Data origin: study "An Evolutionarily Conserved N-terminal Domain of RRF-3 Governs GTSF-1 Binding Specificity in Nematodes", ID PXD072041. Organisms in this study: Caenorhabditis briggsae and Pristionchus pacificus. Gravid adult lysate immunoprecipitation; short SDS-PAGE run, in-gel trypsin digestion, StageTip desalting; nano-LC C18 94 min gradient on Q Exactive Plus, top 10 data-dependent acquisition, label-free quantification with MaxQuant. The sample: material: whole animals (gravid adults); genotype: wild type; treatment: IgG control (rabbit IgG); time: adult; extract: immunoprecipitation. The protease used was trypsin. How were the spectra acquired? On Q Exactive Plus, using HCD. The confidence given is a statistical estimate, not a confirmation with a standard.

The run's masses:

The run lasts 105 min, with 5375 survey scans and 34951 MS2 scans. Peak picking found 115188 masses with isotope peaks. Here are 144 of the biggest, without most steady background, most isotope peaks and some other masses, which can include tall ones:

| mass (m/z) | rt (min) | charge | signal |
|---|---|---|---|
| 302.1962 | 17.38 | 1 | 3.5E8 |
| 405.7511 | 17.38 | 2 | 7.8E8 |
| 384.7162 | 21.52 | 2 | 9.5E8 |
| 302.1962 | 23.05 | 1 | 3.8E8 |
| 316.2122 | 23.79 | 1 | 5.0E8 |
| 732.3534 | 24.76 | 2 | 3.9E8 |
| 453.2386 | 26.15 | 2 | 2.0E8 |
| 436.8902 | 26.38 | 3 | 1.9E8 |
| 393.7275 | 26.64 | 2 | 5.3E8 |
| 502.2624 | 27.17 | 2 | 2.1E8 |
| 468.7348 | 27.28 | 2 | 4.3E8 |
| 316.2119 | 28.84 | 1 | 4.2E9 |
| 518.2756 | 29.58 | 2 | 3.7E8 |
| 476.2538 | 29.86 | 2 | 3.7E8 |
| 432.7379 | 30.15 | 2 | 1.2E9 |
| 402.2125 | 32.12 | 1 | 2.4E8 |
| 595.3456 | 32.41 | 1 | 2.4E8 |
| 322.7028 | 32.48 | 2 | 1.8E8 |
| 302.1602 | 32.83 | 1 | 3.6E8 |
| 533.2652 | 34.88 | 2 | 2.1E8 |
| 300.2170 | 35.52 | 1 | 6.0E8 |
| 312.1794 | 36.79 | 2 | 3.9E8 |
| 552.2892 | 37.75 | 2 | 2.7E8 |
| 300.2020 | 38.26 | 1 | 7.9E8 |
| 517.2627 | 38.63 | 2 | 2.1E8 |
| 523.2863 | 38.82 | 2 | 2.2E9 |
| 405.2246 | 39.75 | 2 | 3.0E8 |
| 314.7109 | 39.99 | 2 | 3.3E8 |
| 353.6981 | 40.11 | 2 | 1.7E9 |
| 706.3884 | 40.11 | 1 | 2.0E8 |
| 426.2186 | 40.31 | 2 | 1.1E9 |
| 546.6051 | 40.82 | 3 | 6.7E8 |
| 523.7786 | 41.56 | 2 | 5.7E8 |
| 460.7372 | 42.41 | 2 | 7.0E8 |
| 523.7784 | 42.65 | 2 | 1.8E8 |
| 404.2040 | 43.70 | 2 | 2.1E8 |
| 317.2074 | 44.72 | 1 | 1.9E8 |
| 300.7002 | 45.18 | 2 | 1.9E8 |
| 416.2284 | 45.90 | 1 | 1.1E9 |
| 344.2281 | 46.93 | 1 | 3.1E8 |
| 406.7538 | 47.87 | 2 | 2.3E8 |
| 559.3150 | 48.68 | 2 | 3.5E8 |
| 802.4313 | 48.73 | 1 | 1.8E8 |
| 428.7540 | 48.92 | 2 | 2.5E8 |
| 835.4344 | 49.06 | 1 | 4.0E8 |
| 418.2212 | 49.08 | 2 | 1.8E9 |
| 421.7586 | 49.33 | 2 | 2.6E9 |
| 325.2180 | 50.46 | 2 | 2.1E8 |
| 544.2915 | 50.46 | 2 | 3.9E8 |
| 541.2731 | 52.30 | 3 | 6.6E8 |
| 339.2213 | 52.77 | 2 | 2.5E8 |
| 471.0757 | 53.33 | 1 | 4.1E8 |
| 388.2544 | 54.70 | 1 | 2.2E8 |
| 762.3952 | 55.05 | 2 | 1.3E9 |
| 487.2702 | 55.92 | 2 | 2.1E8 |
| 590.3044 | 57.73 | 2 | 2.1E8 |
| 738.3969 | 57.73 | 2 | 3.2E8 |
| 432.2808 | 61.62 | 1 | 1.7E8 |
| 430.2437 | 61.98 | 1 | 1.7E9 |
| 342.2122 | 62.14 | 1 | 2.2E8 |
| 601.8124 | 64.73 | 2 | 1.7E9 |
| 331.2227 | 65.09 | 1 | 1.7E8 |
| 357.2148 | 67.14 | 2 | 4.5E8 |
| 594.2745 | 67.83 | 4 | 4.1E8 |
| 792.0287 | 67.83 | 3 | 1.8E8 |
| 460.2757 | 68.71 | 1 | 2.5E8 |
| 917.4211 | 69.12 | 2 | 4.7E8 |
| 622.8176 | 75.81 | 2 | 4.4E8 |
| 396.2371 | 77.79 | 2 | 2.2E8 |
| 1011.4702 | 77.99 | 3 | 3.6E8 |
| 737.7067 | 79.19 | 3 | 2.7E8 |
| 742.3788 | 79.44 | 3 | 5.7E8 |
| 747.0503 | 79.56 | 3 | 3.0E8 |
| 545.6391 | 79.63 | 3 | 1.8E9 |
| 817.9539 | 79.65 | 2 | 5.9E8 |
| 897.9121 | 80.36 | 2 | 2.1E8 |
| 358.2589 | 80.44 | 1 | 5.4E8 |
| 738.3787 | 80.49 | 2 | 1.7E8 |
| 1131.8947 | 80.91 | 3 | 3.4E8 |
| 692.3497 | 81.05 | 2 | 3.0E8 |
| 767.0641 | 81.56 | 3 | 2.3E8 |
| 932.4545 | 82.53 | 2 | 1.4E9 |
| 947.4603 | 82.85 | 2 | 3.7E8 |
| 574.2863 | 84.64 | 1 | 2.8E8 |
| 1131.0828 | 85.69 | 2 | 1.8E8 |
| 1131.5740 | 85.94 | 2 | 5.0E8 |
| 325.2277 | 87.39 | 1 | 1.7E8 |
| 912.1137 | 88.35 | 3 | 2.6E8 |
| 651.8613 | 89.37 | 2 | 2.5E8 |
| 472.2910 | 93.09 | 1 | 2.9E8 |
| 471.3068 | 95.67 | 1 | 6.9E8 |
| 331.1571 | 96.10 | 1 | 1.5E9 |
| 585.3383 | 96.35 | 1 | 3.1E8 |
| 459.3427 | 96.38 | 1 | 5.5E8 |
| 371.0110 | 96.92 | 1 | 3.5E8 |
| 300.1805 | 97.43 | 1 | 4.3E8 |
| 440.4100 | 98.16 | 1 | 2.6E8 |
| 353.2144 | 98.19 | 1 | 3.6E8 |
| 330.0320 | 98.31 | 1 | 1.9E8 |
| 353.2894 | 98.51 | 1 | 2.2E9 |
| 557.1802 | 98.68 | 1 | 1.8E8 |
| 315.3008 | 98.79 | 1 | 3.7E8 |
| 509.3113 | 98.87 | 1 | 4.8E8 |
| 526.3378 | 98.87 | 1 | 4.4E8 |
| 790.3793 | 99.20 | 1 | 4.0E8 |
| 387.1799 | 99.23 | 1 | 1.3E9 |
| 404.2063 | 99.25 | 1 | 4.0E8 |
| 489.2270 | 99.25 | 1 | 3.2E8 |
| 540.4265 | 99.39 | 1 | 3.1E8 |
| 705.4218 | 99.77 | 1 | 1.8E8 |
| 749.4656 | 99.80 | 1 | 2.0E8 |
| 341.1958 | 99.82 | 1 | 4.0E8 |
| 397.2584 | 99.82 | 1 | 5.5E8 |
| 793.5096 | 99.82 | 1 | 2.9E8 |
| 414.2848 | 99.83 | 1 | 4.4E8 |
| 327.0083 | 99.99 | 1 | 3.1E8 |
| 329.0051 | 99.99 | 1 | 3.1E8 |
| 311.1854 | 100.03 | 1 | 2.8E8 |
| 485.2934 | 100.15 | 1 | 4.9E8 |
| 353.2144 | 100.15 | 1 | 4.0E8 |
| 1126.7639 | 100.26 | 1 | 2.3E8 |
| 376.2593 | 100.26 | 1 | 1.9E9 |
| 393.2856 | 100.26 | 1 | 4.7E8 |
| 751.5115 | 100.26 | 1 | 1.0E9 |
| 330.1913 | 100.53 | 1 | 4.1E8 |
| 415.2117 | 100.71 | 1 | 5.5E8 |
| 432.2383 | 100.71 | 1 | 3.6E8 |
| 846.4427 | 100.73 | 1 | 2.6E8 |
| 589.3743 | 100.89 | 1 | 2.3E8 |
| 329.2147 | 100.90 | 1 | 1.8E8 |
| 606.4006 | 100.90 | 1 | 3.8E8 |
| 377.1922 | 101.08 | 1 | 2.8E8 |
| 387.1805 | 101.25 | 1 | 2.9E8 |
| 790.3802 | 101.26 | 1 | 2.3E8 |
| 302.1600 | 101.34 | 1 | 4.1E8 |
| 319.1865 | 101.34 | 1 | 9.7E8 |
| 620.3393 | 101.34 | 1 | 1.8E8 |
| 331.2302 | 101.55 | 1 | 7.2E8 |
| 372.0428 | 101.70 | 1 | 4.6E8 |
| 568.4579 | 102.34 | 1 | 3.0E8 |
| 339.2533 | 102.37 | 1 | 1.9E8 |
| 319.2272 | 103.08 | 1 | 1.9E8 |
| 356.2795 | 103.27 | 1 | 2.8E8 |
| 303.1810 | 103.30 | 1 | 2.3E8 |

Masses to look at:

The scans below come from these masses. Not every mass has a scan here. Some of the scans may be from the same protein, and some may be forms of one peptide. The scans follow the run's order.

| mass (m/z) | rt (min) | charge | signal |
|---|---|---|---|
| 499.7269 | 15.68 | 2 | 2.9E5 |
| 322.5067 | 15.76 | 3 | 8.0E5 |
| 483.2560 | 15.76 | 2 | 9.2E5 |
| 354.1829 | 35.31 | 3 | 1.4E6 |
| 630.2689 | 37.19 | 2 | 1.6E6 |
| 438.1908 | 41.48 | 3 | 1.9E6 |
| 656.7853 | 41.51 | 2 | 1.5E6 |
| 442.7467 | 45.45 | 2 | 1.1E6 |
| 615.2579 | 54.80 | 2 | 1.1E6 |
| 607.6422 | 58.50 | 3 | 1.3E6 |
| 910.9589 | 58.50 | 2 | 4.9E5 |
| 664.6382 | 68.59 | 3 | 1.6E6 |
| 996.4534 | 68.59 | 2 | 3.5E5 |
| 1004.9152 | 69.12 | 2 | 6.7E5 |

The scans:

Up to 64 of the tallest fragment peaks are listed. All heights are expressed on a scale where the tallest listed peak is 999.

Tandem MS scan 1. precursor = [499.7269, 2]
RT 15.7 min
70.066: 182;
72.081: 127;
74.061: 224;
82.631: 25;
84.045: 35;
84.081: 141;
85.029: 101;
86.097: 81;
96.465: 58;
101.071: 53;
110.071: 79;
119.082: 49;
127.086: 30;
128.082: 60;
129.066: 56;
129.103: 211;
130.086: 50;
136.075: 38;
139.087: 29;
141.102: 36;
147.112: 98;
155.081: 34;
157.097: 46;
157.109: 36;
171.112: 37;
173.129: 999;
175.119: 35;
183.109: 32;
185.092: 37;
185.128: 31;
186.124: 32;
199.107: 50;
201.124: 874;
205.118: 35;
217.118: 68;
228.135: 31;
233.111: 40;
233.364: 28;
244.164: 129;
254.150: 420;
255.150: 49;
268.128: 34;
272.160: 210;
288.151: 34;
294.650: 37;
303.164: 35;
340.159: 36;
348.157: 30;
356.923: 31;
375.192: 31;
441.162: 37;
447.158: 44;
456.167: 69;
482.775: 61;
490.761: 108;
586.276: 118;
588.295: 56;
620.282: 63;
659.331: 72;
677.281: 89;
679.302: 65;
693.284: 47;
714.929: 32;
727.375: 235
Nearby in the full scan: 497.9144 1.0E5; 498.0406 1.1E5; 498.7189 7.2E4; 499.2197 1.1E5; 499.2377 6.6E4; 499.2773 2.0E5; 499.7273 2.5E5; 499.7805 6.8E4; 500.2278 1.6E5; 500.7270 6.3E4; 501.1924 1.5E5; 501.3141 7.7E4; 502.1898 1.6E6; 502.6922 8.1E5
Matched peaks: no ion series assigned
ID: no reliable match

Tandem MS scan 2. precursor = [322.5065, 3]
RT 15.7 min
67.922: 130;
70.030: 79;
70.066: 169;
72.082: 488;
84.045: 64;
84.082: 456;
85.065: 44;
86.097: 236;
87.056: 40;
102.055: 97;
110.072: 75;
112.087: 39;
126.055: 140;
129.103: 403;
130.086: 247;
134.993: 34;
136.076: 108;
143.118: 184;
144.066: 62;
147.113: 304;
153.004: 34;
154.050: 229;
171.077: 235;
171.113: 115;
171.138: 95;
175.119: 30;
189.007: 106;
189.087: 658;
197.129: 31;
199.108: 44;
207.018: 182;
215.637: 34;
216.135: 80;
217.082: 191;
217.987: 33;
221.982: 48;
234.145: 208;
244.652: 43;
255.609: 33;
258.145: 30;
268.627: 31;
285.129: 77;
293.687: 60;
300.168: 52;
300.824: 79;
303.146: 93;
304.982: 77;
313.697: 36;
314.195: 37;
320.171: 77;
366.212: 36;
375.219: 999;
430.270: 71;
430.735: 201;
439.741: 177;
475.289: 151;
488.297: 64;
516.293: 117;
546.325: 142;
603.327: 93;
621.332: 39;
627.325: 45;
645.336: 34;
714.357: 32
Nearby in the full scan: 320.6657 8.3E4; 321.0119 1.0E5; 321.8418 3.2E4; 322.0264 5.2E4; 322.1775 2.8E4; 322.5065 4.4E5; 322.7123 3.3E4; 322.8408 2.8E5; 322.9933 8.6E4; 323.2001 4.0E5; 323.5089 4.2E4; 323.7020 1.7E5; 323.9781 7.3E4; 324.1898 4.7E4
Matched peaks: y1 +K 147.113; y2 +S 234.145; y4 +PV 430.270; y4 2+ 215.637; y5 2+ +R 293.687; y6 2+ +Y 375.219; y7 2+ +E 439.741; b2 +SE 217.082; b4 2+ +YR 268.627; y1-H2O 129.103; y1-NH3 130.086; y2-H2O 216.135; y6-H2O 2+ 366.212; y7-H2O 2+ 430.735; b6-H2O 714.357; a2 189.087; internal PV 197.129; internal YR 320.171; internal YRPV 516.293; imm. P 70.066; imm. V 72.082; imm. E-H2O 84.045; imm. K-NH3 84.082; imm. E 102.055; imm. R-NH3 112.087; imm. Y 136.076
ID: SEYRPVSK (firm)
Source protein: Pat-12 (WBGene00107396, A0A2A6C955, Pristionchus pacificus)

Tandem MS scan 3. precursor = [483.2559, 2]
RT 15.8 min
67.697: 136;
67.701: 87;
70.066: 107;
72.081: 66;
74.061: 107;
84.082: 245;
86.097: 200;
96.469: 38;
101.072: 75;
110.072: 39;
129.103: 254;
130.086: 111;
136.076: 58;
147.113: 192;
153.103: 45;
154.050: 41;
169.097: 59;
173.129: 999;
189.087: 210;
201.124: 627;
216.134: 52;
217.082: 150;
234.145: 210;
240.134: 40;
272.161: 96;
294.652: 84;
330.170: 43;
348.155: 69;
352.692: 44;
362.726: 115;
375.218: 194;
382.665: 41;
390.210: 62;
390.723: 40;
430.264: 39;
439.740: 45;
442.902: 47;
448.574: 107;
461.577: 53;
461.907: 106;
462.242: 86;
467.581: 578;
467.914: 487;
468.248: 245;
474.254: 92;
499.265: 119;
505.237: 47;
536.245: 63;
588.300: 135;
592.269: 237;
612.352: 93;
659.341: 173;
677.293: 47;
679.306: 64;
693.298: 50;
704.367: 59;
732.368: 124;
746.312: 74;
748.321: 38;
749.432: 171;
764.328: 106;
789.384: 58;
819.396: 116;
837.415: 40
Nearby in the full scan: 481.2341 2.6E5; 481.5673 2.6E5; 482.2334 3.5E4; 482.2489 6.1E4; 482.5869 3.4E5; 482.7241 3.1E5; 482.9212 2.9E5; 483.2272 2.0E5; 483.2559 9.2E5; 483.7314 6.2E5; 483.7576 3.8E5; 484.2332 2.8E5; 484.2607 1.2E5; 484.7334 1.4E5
Same neutral mass as scan 2, at another charge and at about the same time. The peaks in common include scan 2's b2, y1, y2, y4, y6 2+ and y7 2+.
Matched peaks: y1 +K 147.113; y2 +S 234.145; y4 +PV 430.264; y6 +YR 749.432; y6 2+ 375.218; y7 2+ +E 439.740; b2 +SE 217.082; b4 +YR 536.245; b6 +PV 732.368; b7 +S 819.396; y1-H2O 129.103; y1-NH3 130.086; y2-H2O 216.134; a2 189.087; a6 704.367; prec-H2O 2+ 474.254; imm. P 70.066; imm. V 72.081; imm. K-NH3 84.082; imm. Y 136.076
ID: SEYRPVSK (firm)
Source protein: Pat-12 (WBGene00107396, A0A2A6C955, Pristionchus pacificus)

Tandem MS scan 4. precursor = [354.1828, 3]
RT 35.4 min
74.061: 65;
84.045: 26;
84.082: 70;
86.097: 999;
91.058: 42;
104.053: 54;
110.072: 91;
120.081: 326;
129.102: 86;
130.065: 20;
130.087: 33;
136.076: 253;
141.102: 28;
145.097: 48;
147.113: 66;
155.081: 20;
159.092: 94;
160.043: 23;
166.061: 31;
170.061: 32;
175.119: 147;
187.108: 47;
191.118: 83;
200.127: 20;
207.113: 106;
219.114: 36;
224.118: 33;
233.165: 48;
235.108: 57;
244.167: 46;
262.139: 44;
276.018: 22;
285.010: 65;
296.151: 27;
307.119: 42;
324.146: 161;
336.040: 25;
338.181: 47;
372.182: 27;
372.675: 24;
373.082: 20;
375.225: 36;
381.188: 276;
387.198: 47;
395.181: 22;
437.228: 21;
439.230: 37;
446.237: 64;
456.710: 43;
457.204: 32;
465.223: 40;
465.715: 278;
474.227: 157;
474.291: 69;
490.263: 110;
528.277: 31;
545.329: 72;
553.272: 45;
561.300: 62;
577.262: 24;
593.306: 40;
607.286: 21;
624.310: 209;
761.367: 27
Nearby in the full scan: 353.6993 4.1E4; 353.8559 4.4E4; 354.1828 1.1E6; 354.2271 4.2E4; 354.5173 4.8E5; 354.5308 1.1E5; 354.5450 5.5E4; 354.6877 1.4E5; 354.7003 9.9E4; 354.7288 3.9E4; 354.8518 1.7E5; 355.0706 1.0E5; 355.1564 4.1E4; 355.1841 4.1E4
Matched peaks: y1 +R 175.119; y2 +Y 338.181; y3 +T 439.230; y4 +N 553.272; y5 +A 624.310; y6 +H 761.367; y6 2+ 381.188; y7 2+ +W 474.227; b3 +LWH 437.228; y5-NH3 607.286; y6-H2O 2+ 372.182; y6-NH3 2+ 372.675; y7-H2O 2+ 465.223; y7-NH3 2+ 465.715; internal WH-CO 296.151; internal WH 324.146; internal WHA 395.181; imm. T 74.061; imm. L/I 86.097; imm. H 110.072; imm. Y 136.076; imm. W 159.092
ID: LWHANTYR (firm)
Source protein: Beta'-coat protein (copb-2, A8Y0S9, Caenorhabditis briggsae)

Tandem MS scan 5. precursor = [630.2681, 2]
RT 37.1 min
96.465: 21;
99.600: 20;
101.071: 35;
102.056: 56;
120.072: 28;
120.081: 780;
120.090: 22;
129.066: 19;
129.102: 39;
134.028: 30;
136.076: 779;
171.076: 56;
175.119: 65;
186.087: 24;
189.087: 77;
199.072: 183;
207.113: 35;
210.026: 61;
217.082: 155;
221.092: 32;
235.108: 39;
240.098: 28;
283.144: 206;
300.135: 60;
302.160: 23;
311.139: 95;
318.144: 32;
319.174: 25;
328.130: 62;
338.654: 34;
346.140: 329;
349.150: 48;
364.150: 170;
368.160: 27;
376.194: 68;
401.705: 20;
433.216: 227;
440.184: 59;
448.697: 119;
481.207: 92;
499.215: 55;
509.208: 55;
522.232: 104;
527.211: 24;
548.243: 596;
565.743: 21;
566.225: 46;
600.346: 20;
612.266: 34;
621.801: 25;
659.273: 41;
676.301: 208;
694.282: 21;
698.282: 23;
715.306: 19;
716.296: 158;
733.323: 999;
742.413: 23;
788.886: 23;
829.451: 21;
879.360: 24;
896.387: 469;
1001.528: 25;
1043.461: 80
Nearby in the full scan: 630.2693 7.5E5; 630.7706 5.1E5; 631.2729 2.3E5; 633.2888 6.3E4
Matched peaks: y1 +R 175.119; y3 +GS 319.174; y4 +G 376.194; y5 +G 433.216; y6 +N(deam) 548.243; y7 +Q 676.301; y7 2+ 338.654; y8 +G 733.323; y9 +Y 896.387; y9 2+ 448.697; y10 +F 1043.461; y10 2+ 522.232; y11 2+ +S 565.743; b2 +ES 217.082; b3 +F 364.150; b4 +Y 527.211; y7-NH3 659.273; y8-H2O 715.306; y8-NH3 716.296; y9-NH3 879.360; y9-NH3 2+ 440.184; b2-H2O 199.072; b3-H2O 346.140; b4-H2O 509.208; b5-H2O 566.225; b6-H2O 694.282; a1 102.056; a2 189.087; a4 499.215; internal GQ 186.087; internal SF-CO 207.113; internal YG 221.092; internal SF 235.108; internal FY-CO 283.144; internal FY 311.139; internal YGQ 349.150; internal FYG 368.160; imm. Q 101.071; imm. F 120.081; imm. Y 136.076
ID: ESFYGQN(deam)GGGSR (firm)
Source protein: Pat-12 (WBGene00107396, A0A2A6C955, Pristionchus pacificus)

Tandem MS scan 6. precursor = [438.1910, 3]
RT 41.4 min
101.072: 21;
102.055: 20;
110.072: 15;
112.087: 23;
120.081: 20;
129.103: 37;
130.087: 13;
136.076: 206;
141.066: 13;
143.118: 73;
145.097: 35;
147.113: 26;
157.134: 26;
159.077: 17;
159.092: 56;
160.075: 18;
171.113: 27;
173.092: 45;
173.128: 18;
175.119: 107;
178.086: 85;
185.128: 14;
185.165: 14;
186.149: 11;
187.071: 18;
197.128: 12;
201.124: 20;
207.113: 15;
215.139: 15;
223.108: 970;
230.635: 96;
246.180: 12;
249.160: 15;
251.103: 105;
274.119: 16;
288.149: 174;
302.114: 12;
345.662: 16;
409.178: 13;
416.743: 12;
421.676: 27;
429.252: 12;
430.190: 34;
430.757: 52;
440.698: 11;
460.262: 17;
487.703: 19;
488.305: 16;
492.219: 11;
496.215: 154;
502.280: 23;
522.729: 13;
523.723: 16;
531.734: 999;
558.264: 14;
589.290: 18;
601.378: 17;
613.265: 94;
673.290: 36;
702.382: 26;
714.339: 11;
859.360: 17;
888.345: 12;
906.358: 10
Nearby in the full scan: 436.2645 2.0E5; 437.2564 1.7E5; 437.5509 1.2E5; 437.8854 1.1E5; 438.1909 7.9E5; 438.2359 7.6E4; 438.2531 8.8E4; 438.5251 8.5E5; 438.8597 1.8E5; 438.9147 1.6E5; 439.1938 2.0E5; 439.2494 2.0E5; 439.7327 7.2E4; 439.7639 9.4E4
Matched peaks: y1 +R 175.119; y3 +RE 460.262; y3 2+ 230.635; y4 2+ +D 288.149; y5 2+ +D 345.662; y7 2+ +DW 496.215; y8 2+ +A 531.734; y9 2+ +Y 613.265; y9 3+ 409.178; b2 +SY 251.103; y4-NH3 558.264; y5-NH3 673.290; y6-NH3 2+ 430.190; y7-NH3 2+ 487.703; y8-H2O 2+ 522.729; a2 223.108; internal AD-CO 159.077; internal AD 187.071; internal DW-CO 274.119; internal DW 302.114; imm. E 102.055; imm. R-NH3 112.087; imm. Y 136.076; imm. W 159.092
ID: SYADWDDRER (firm)
Source protein: Pat-12 (WBGene00107396, A0A2A6C955, Pristionchus pacificus)

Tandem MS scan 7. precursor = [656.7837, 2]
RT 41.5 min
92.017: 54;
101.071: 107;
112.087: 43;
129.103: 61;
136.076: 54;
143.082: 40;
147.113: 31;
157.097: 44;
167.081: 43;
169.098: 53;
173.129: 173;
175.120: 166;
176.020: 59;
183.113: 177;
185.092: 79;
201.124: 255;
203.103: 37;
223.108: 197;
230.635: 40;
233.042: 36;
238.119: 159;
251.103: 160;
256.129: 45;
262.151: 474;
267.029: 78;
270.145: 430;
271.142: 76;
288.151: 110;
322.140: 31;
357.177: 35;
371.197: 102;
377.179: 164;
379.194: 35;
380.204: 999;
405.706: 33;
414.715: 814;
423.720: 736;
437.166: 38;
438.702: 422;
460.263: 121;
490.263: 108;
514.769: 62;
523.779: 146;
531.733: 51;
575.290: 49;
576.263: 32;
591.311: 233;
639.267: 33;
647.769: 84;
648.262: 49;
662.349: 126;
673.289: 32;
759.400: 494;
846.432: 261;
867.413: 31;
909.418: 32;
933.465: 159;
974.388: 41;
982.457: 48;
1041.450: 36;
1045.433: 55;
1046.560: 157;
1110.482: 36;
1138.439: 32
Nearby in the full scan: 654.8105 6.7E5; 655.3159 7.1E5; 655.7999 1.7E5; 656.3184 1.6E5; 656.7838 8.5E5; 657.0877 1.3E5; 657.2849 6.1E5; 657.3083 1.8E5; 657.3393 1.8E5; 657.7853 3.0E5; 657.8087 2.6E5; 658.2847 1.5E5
Same neutral mass as scan 6, at another charge and at about the same time. Recurring here: that scan's b2, y1, y3 and y8 2+.
Matched peaks: y1 +R 175.120; y3 +RE 460.263; y4 +D 575.290; y6 2+ +WD 438.702; y8 2+ +AD 531.733; b2 +SY 251.103; b3 +A 322.140; b4 +D 437.166; b9 1138.439; y5-NH3 673.289; y7-NH3 974.388; y8-NH3 1045.433; a2 223.108; prec-NH3 2+ 648.262; imm. R-NH3 112.087; imm. Y 136.076
ID: SYADWDDRER (firm)
Source protein: Pat-12 (WBGene00107396, A0A2A6C955, Pristionchus pacificus)

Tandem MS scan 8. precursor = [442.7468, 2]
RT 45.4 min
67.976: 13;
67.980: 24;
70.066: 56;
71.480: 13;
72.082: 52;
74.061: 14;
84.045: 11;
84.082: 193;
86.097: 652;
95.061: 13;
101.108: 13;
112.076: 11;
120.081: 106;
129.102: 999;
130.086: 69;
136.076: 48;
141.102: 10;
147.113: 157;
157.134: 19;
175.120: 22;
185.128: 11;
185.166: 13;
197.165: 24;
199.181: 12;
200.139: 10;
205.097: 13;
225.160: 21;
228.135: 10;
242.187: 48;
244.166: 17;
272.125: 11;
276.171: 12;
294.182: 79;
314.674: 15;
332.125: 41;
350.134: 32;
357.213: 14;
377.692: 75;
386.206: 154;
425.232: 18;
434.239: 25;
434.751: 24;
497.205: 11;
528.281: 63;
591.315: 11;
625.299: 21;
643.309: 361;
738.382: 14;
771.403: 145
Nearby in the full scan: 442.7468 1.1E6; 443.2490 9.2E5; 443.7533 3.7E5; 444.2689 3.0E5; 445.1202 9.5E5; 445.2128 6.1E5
Matched peaks: y1 +K 147.113; y2 +F 294.182; y4 +SF 528.281; y5 +D 643.309; y6 +K 771.403; y6 2+ 386.206; b2 +LK 242.187; b3 +D 357.213; b5 +SF 591.315; b6 +F 738.382; y1-H2O 129.102; y1-NH3 130.086; y2-H2O 276.171; y5-H2O 625.299; y6-NH3 2+ 377.692; b2-NH3 225.160; prec-NH3 2+ 434.239; internal DSF-H2O 332.125; internal DSF 350.134; internal DSFF 497.205; imm. K-NH3 84.082; imm. L/I 86.097; imm. K 101.108; imm. F 120.081
ID: LKDSFFK (good)

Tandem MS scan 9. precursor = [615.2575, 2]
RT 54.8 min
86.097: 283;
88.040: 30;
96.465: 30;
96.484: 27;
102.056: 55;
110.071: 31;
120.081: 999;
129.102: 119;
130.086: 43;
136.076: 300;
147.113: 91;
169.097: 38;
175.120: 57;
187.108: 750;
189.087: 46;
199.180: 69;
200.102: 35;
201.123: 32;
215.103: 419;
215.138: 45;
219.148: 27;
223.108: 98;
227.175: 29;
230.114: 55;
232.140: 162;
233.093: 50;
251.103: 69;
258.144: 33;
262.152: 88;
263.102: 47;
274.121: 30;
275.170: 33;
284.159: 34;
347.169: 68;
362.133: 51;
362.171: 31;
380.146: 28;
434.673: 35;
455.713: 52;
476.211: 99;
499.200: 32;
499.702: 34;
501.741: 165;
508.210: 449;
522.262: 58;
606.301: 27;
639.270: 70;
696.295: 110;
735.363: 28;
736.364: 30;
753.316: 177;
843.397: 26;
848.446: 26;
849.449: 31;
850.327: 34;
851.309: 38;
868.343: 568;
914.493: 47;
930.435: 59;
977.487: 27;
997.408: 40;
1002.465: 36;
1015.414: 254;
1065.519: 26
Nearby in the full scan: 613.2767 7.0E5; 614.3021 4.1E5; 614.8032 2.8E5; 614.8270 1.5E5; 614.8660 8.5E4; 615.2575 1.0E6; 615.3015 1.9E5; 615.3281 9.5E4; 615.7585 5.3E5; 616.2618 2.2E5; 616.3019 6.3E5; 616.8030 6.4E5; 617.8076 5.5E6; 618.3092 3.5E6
Matched peaks: y1 +R 175.120; y2 +G 232.140; y3 +D 347.169; y4 +E 476.211; y5 +Y 639.270; y6 +G 696.295; y7 +G 753.316; y8 +N(deam) 868.343; y8 2+ 434.673; y9 +F 1015.414; y9 2+ 508.210; b2 +DV 215.103; b3 +F 362.171; y8-H2O 850.327; y8-NH3 851.309; y9-H2O 997.408; y9-H2O 2+ 499.200; y9-NH3 2+ 499.702; a1 88.040; a2 187.108; internal FN(deam) 263.102; imm. E 102.056; imm. F 120.081; imm. Y 136.076
ID: DVFN(deam)GGYEDGR (firm)
Source protein: Pat-12 (WBGene00107396, A0A2A6C955, Pristionchus pacificus)

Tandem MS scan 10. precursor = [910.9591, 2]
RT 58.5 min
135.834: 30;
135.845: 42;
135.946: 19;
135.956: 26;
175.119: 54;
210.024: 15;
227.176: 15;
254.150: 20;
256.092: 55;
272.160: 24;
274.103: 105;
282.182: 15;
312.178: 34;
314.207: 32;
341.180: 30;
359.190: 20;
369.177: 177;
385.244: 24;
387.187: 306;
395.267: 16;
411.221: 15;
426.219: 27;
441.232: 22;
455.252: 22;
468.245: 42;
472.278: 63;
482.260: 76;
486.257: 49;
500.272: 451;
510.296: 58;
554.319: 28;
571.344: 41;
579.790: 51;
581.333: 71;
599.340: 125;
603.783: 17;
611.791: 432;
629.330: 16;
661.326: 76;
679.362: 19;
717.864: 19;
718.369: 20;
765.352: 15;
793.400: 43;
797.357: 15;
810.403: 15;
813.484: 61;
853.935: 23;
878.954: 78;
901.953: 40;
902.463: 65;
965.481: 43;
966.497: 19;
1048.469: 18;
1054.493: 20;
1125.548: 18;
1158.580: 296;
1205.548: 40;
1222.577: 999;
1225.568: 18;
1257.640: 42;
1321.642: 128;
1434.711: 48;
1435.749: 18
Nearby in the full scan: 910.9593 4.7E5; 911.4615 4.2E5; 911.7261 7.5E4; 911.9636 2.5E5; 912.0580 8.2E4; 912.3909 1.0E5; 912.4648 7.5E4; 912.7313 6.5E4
Matched peaks: y1 +R 175.119; y2 +H 312.178; y3 +N 426.219; y6 +GPV 679.362; y8 +GG 793.400; y10 +NM(ox) 1054.493; y12 +PA 1222.577; y12 2+ 611.791; y13 +V 1321.642; y13 2+ 661.326; y14 2+ +L 717.864; b3 +DAS 274.103; b4 +L 387.187; b5 +L 500.272; b6 +V 599.340; y12-CH4SO 1158.580; y12-NH3 1205.548; y12-CH4SO 2+ 579.790; y13-CH4SO 1257.640; y13-CH4SO 2+ 629.330; b3-H2O 256.092; b4-H2O 369.177; b5-H2O 482.260; b6-H2O 581.333; a4 359.190; a5 472.278; a6 571.344; prec-CH4SO 2+ 878.954; prec-H2O 2+ 901.953; internal LL 227.176; internal GPV 254.150; internal ASL 272.160; internal SLL 314.207; internal ASLL 385.244; y14 2+ isotope 718.369
ID: DASLLVPANM(ox)GGGPVNHR (firm)
Source protein: Pat-12 (WBGene00107396, A0A2A6C955, Pristionchus pacificus)

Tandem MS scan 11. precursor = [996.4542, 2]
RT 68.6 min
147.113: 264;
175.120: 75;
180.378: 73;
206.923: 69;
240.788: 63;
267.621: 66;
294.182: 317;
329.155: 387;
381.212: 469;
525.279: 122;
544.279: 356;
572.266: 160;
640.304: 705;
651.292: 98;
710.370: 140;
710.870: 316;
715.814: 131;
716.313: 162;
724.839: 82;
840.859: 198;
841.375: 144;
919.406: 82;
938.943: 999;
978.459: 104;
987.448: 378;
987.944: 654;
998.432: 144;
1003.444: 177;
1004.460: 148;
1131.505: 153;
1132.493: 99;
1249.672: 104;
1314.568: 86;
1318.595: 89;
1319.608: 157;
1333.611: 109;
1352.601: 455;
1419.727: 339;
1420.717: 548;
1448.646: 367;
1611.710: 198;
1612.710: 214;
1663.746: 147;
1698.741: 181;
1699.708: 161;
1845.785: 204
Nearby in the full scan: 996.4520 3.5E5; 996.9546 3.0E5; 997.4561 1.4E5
Matched peaks: y1 +K 147.113; y2 +F 294.182; y3 +S 381.212; y4 +Y 544.279; y11 1352.601; y14 +PVD 1663.746; y16 2+ +GR 938.943; b3 +DGR 329.155; b5 +PV 525.279; b6 +D 640.304; b9 +FSE 1003.444; b10 +Q 1131.505; b12 +ST 1319.608; b13 +E 1448.646; b14 +Y 1611.710; b15 +S 1698.741; b16 +F 1845.785; b12-H2O 2+ 651.292; b13-H2O 2+ 715.814; b13-NH3 2+ 716.313; b15-H2O 2+ 840.859; prec-H2O 2+ 987.448; prec-NH3 2+ 987.944; b14 isotope 1612.710
ID: DGRPVDFSEQSTEYSFK (firm)
Source protein: Pat-12 (WBGene00107396, A0A2A6C955, Pristionchus pacificus)

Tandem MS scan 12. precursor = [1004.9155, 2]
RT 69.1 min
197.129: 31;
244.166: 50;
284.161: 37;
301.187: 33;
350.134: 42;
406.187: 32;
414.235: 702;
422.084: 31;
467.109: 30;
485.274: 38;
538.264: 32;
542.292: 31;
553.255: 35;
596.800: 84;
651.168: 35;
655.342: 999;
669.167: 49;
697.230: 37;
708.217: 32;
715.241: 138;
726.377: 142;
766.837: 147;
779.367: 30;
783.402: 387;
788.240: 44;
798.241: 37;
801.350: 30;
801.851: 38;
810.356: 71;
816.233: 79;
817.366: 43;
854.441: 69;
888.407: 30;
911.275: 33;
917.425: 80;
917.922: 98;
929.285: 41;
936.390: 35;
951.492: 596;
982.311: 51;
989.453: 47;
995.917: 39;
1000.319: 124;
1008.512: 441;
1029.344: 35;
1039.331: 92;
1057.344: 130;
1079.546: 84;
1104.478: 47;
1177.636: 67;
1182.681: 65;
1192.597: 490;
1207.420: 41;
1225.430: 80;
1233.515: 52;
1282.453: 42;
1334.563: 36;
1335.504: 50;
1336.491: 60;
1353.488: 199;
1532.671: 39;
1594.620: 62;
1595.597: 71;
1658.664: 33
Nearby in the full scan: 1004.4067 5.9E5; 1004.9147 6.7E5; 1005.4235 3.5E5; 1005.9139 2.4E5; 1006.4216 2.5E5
Matched peaks: no ion series assigned
ID: unidentified

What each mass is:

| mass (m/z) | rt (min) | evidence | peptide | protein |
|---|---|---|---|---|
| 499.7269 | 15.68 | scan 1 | unassigned | - |
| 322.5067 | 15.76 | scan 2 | SEYRPVSK | Pat-12 (A0A2A6C955) |
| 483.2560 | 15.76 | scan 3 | SEYRPVSK | Pat-12 (A0A2A6C955) |
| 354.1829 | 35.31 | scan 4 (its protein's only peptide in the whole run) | LWHANTYR | copb-2 (rests on one peptide) |
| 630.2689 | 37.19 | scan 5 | ESFYGQN(deam)GGGSR | Pat-12 (A0A2A6C955) |
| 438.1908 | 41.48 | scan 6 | SYADWDDRER | Pat-12 (A0A2A6C955) |
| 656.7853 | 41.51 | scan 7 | SYADWDDRER | Pat-12 (A0A2A6C955) |
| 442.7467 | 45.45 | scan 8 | LKDSFFK | - |
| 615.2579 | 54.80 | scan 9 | DVFN(deam)GGYEDGR | Pat-12 (A0A2A6C955) |
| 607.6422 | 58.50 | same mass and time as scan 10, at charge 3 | DASLLVPANM(ox)GGGPVNHR | Pat-12 (A0A2A6C955) |
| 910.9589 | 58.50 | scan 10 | DASLLVPANM(ox)GGGPVNHR | Pat-12 (A0A2A6C955) |
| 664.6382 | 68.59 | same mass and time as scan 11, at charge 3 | DGRPVDFSEQSTEYSFK | Pat-12 (A0A2A6C955) |
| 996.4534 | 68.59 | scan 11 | DGRPVDFSEQSTEYSFK | Pat-12 (A0A2A6C955) |
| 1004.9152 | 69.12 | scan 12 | unassigned | - |

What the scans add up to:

- Scans 2, 3, 5, 6, 7, 9, 10 and 11: 6 peptides of Pat-12 (WBGene00107396, A0A2A6C955, Pristionchus pacificus). These scans cover residues 1553-1564, 1573-1583, 1607-1614, 1617-1626, 1644-1661 and 1690-1706 of its 1713 residues.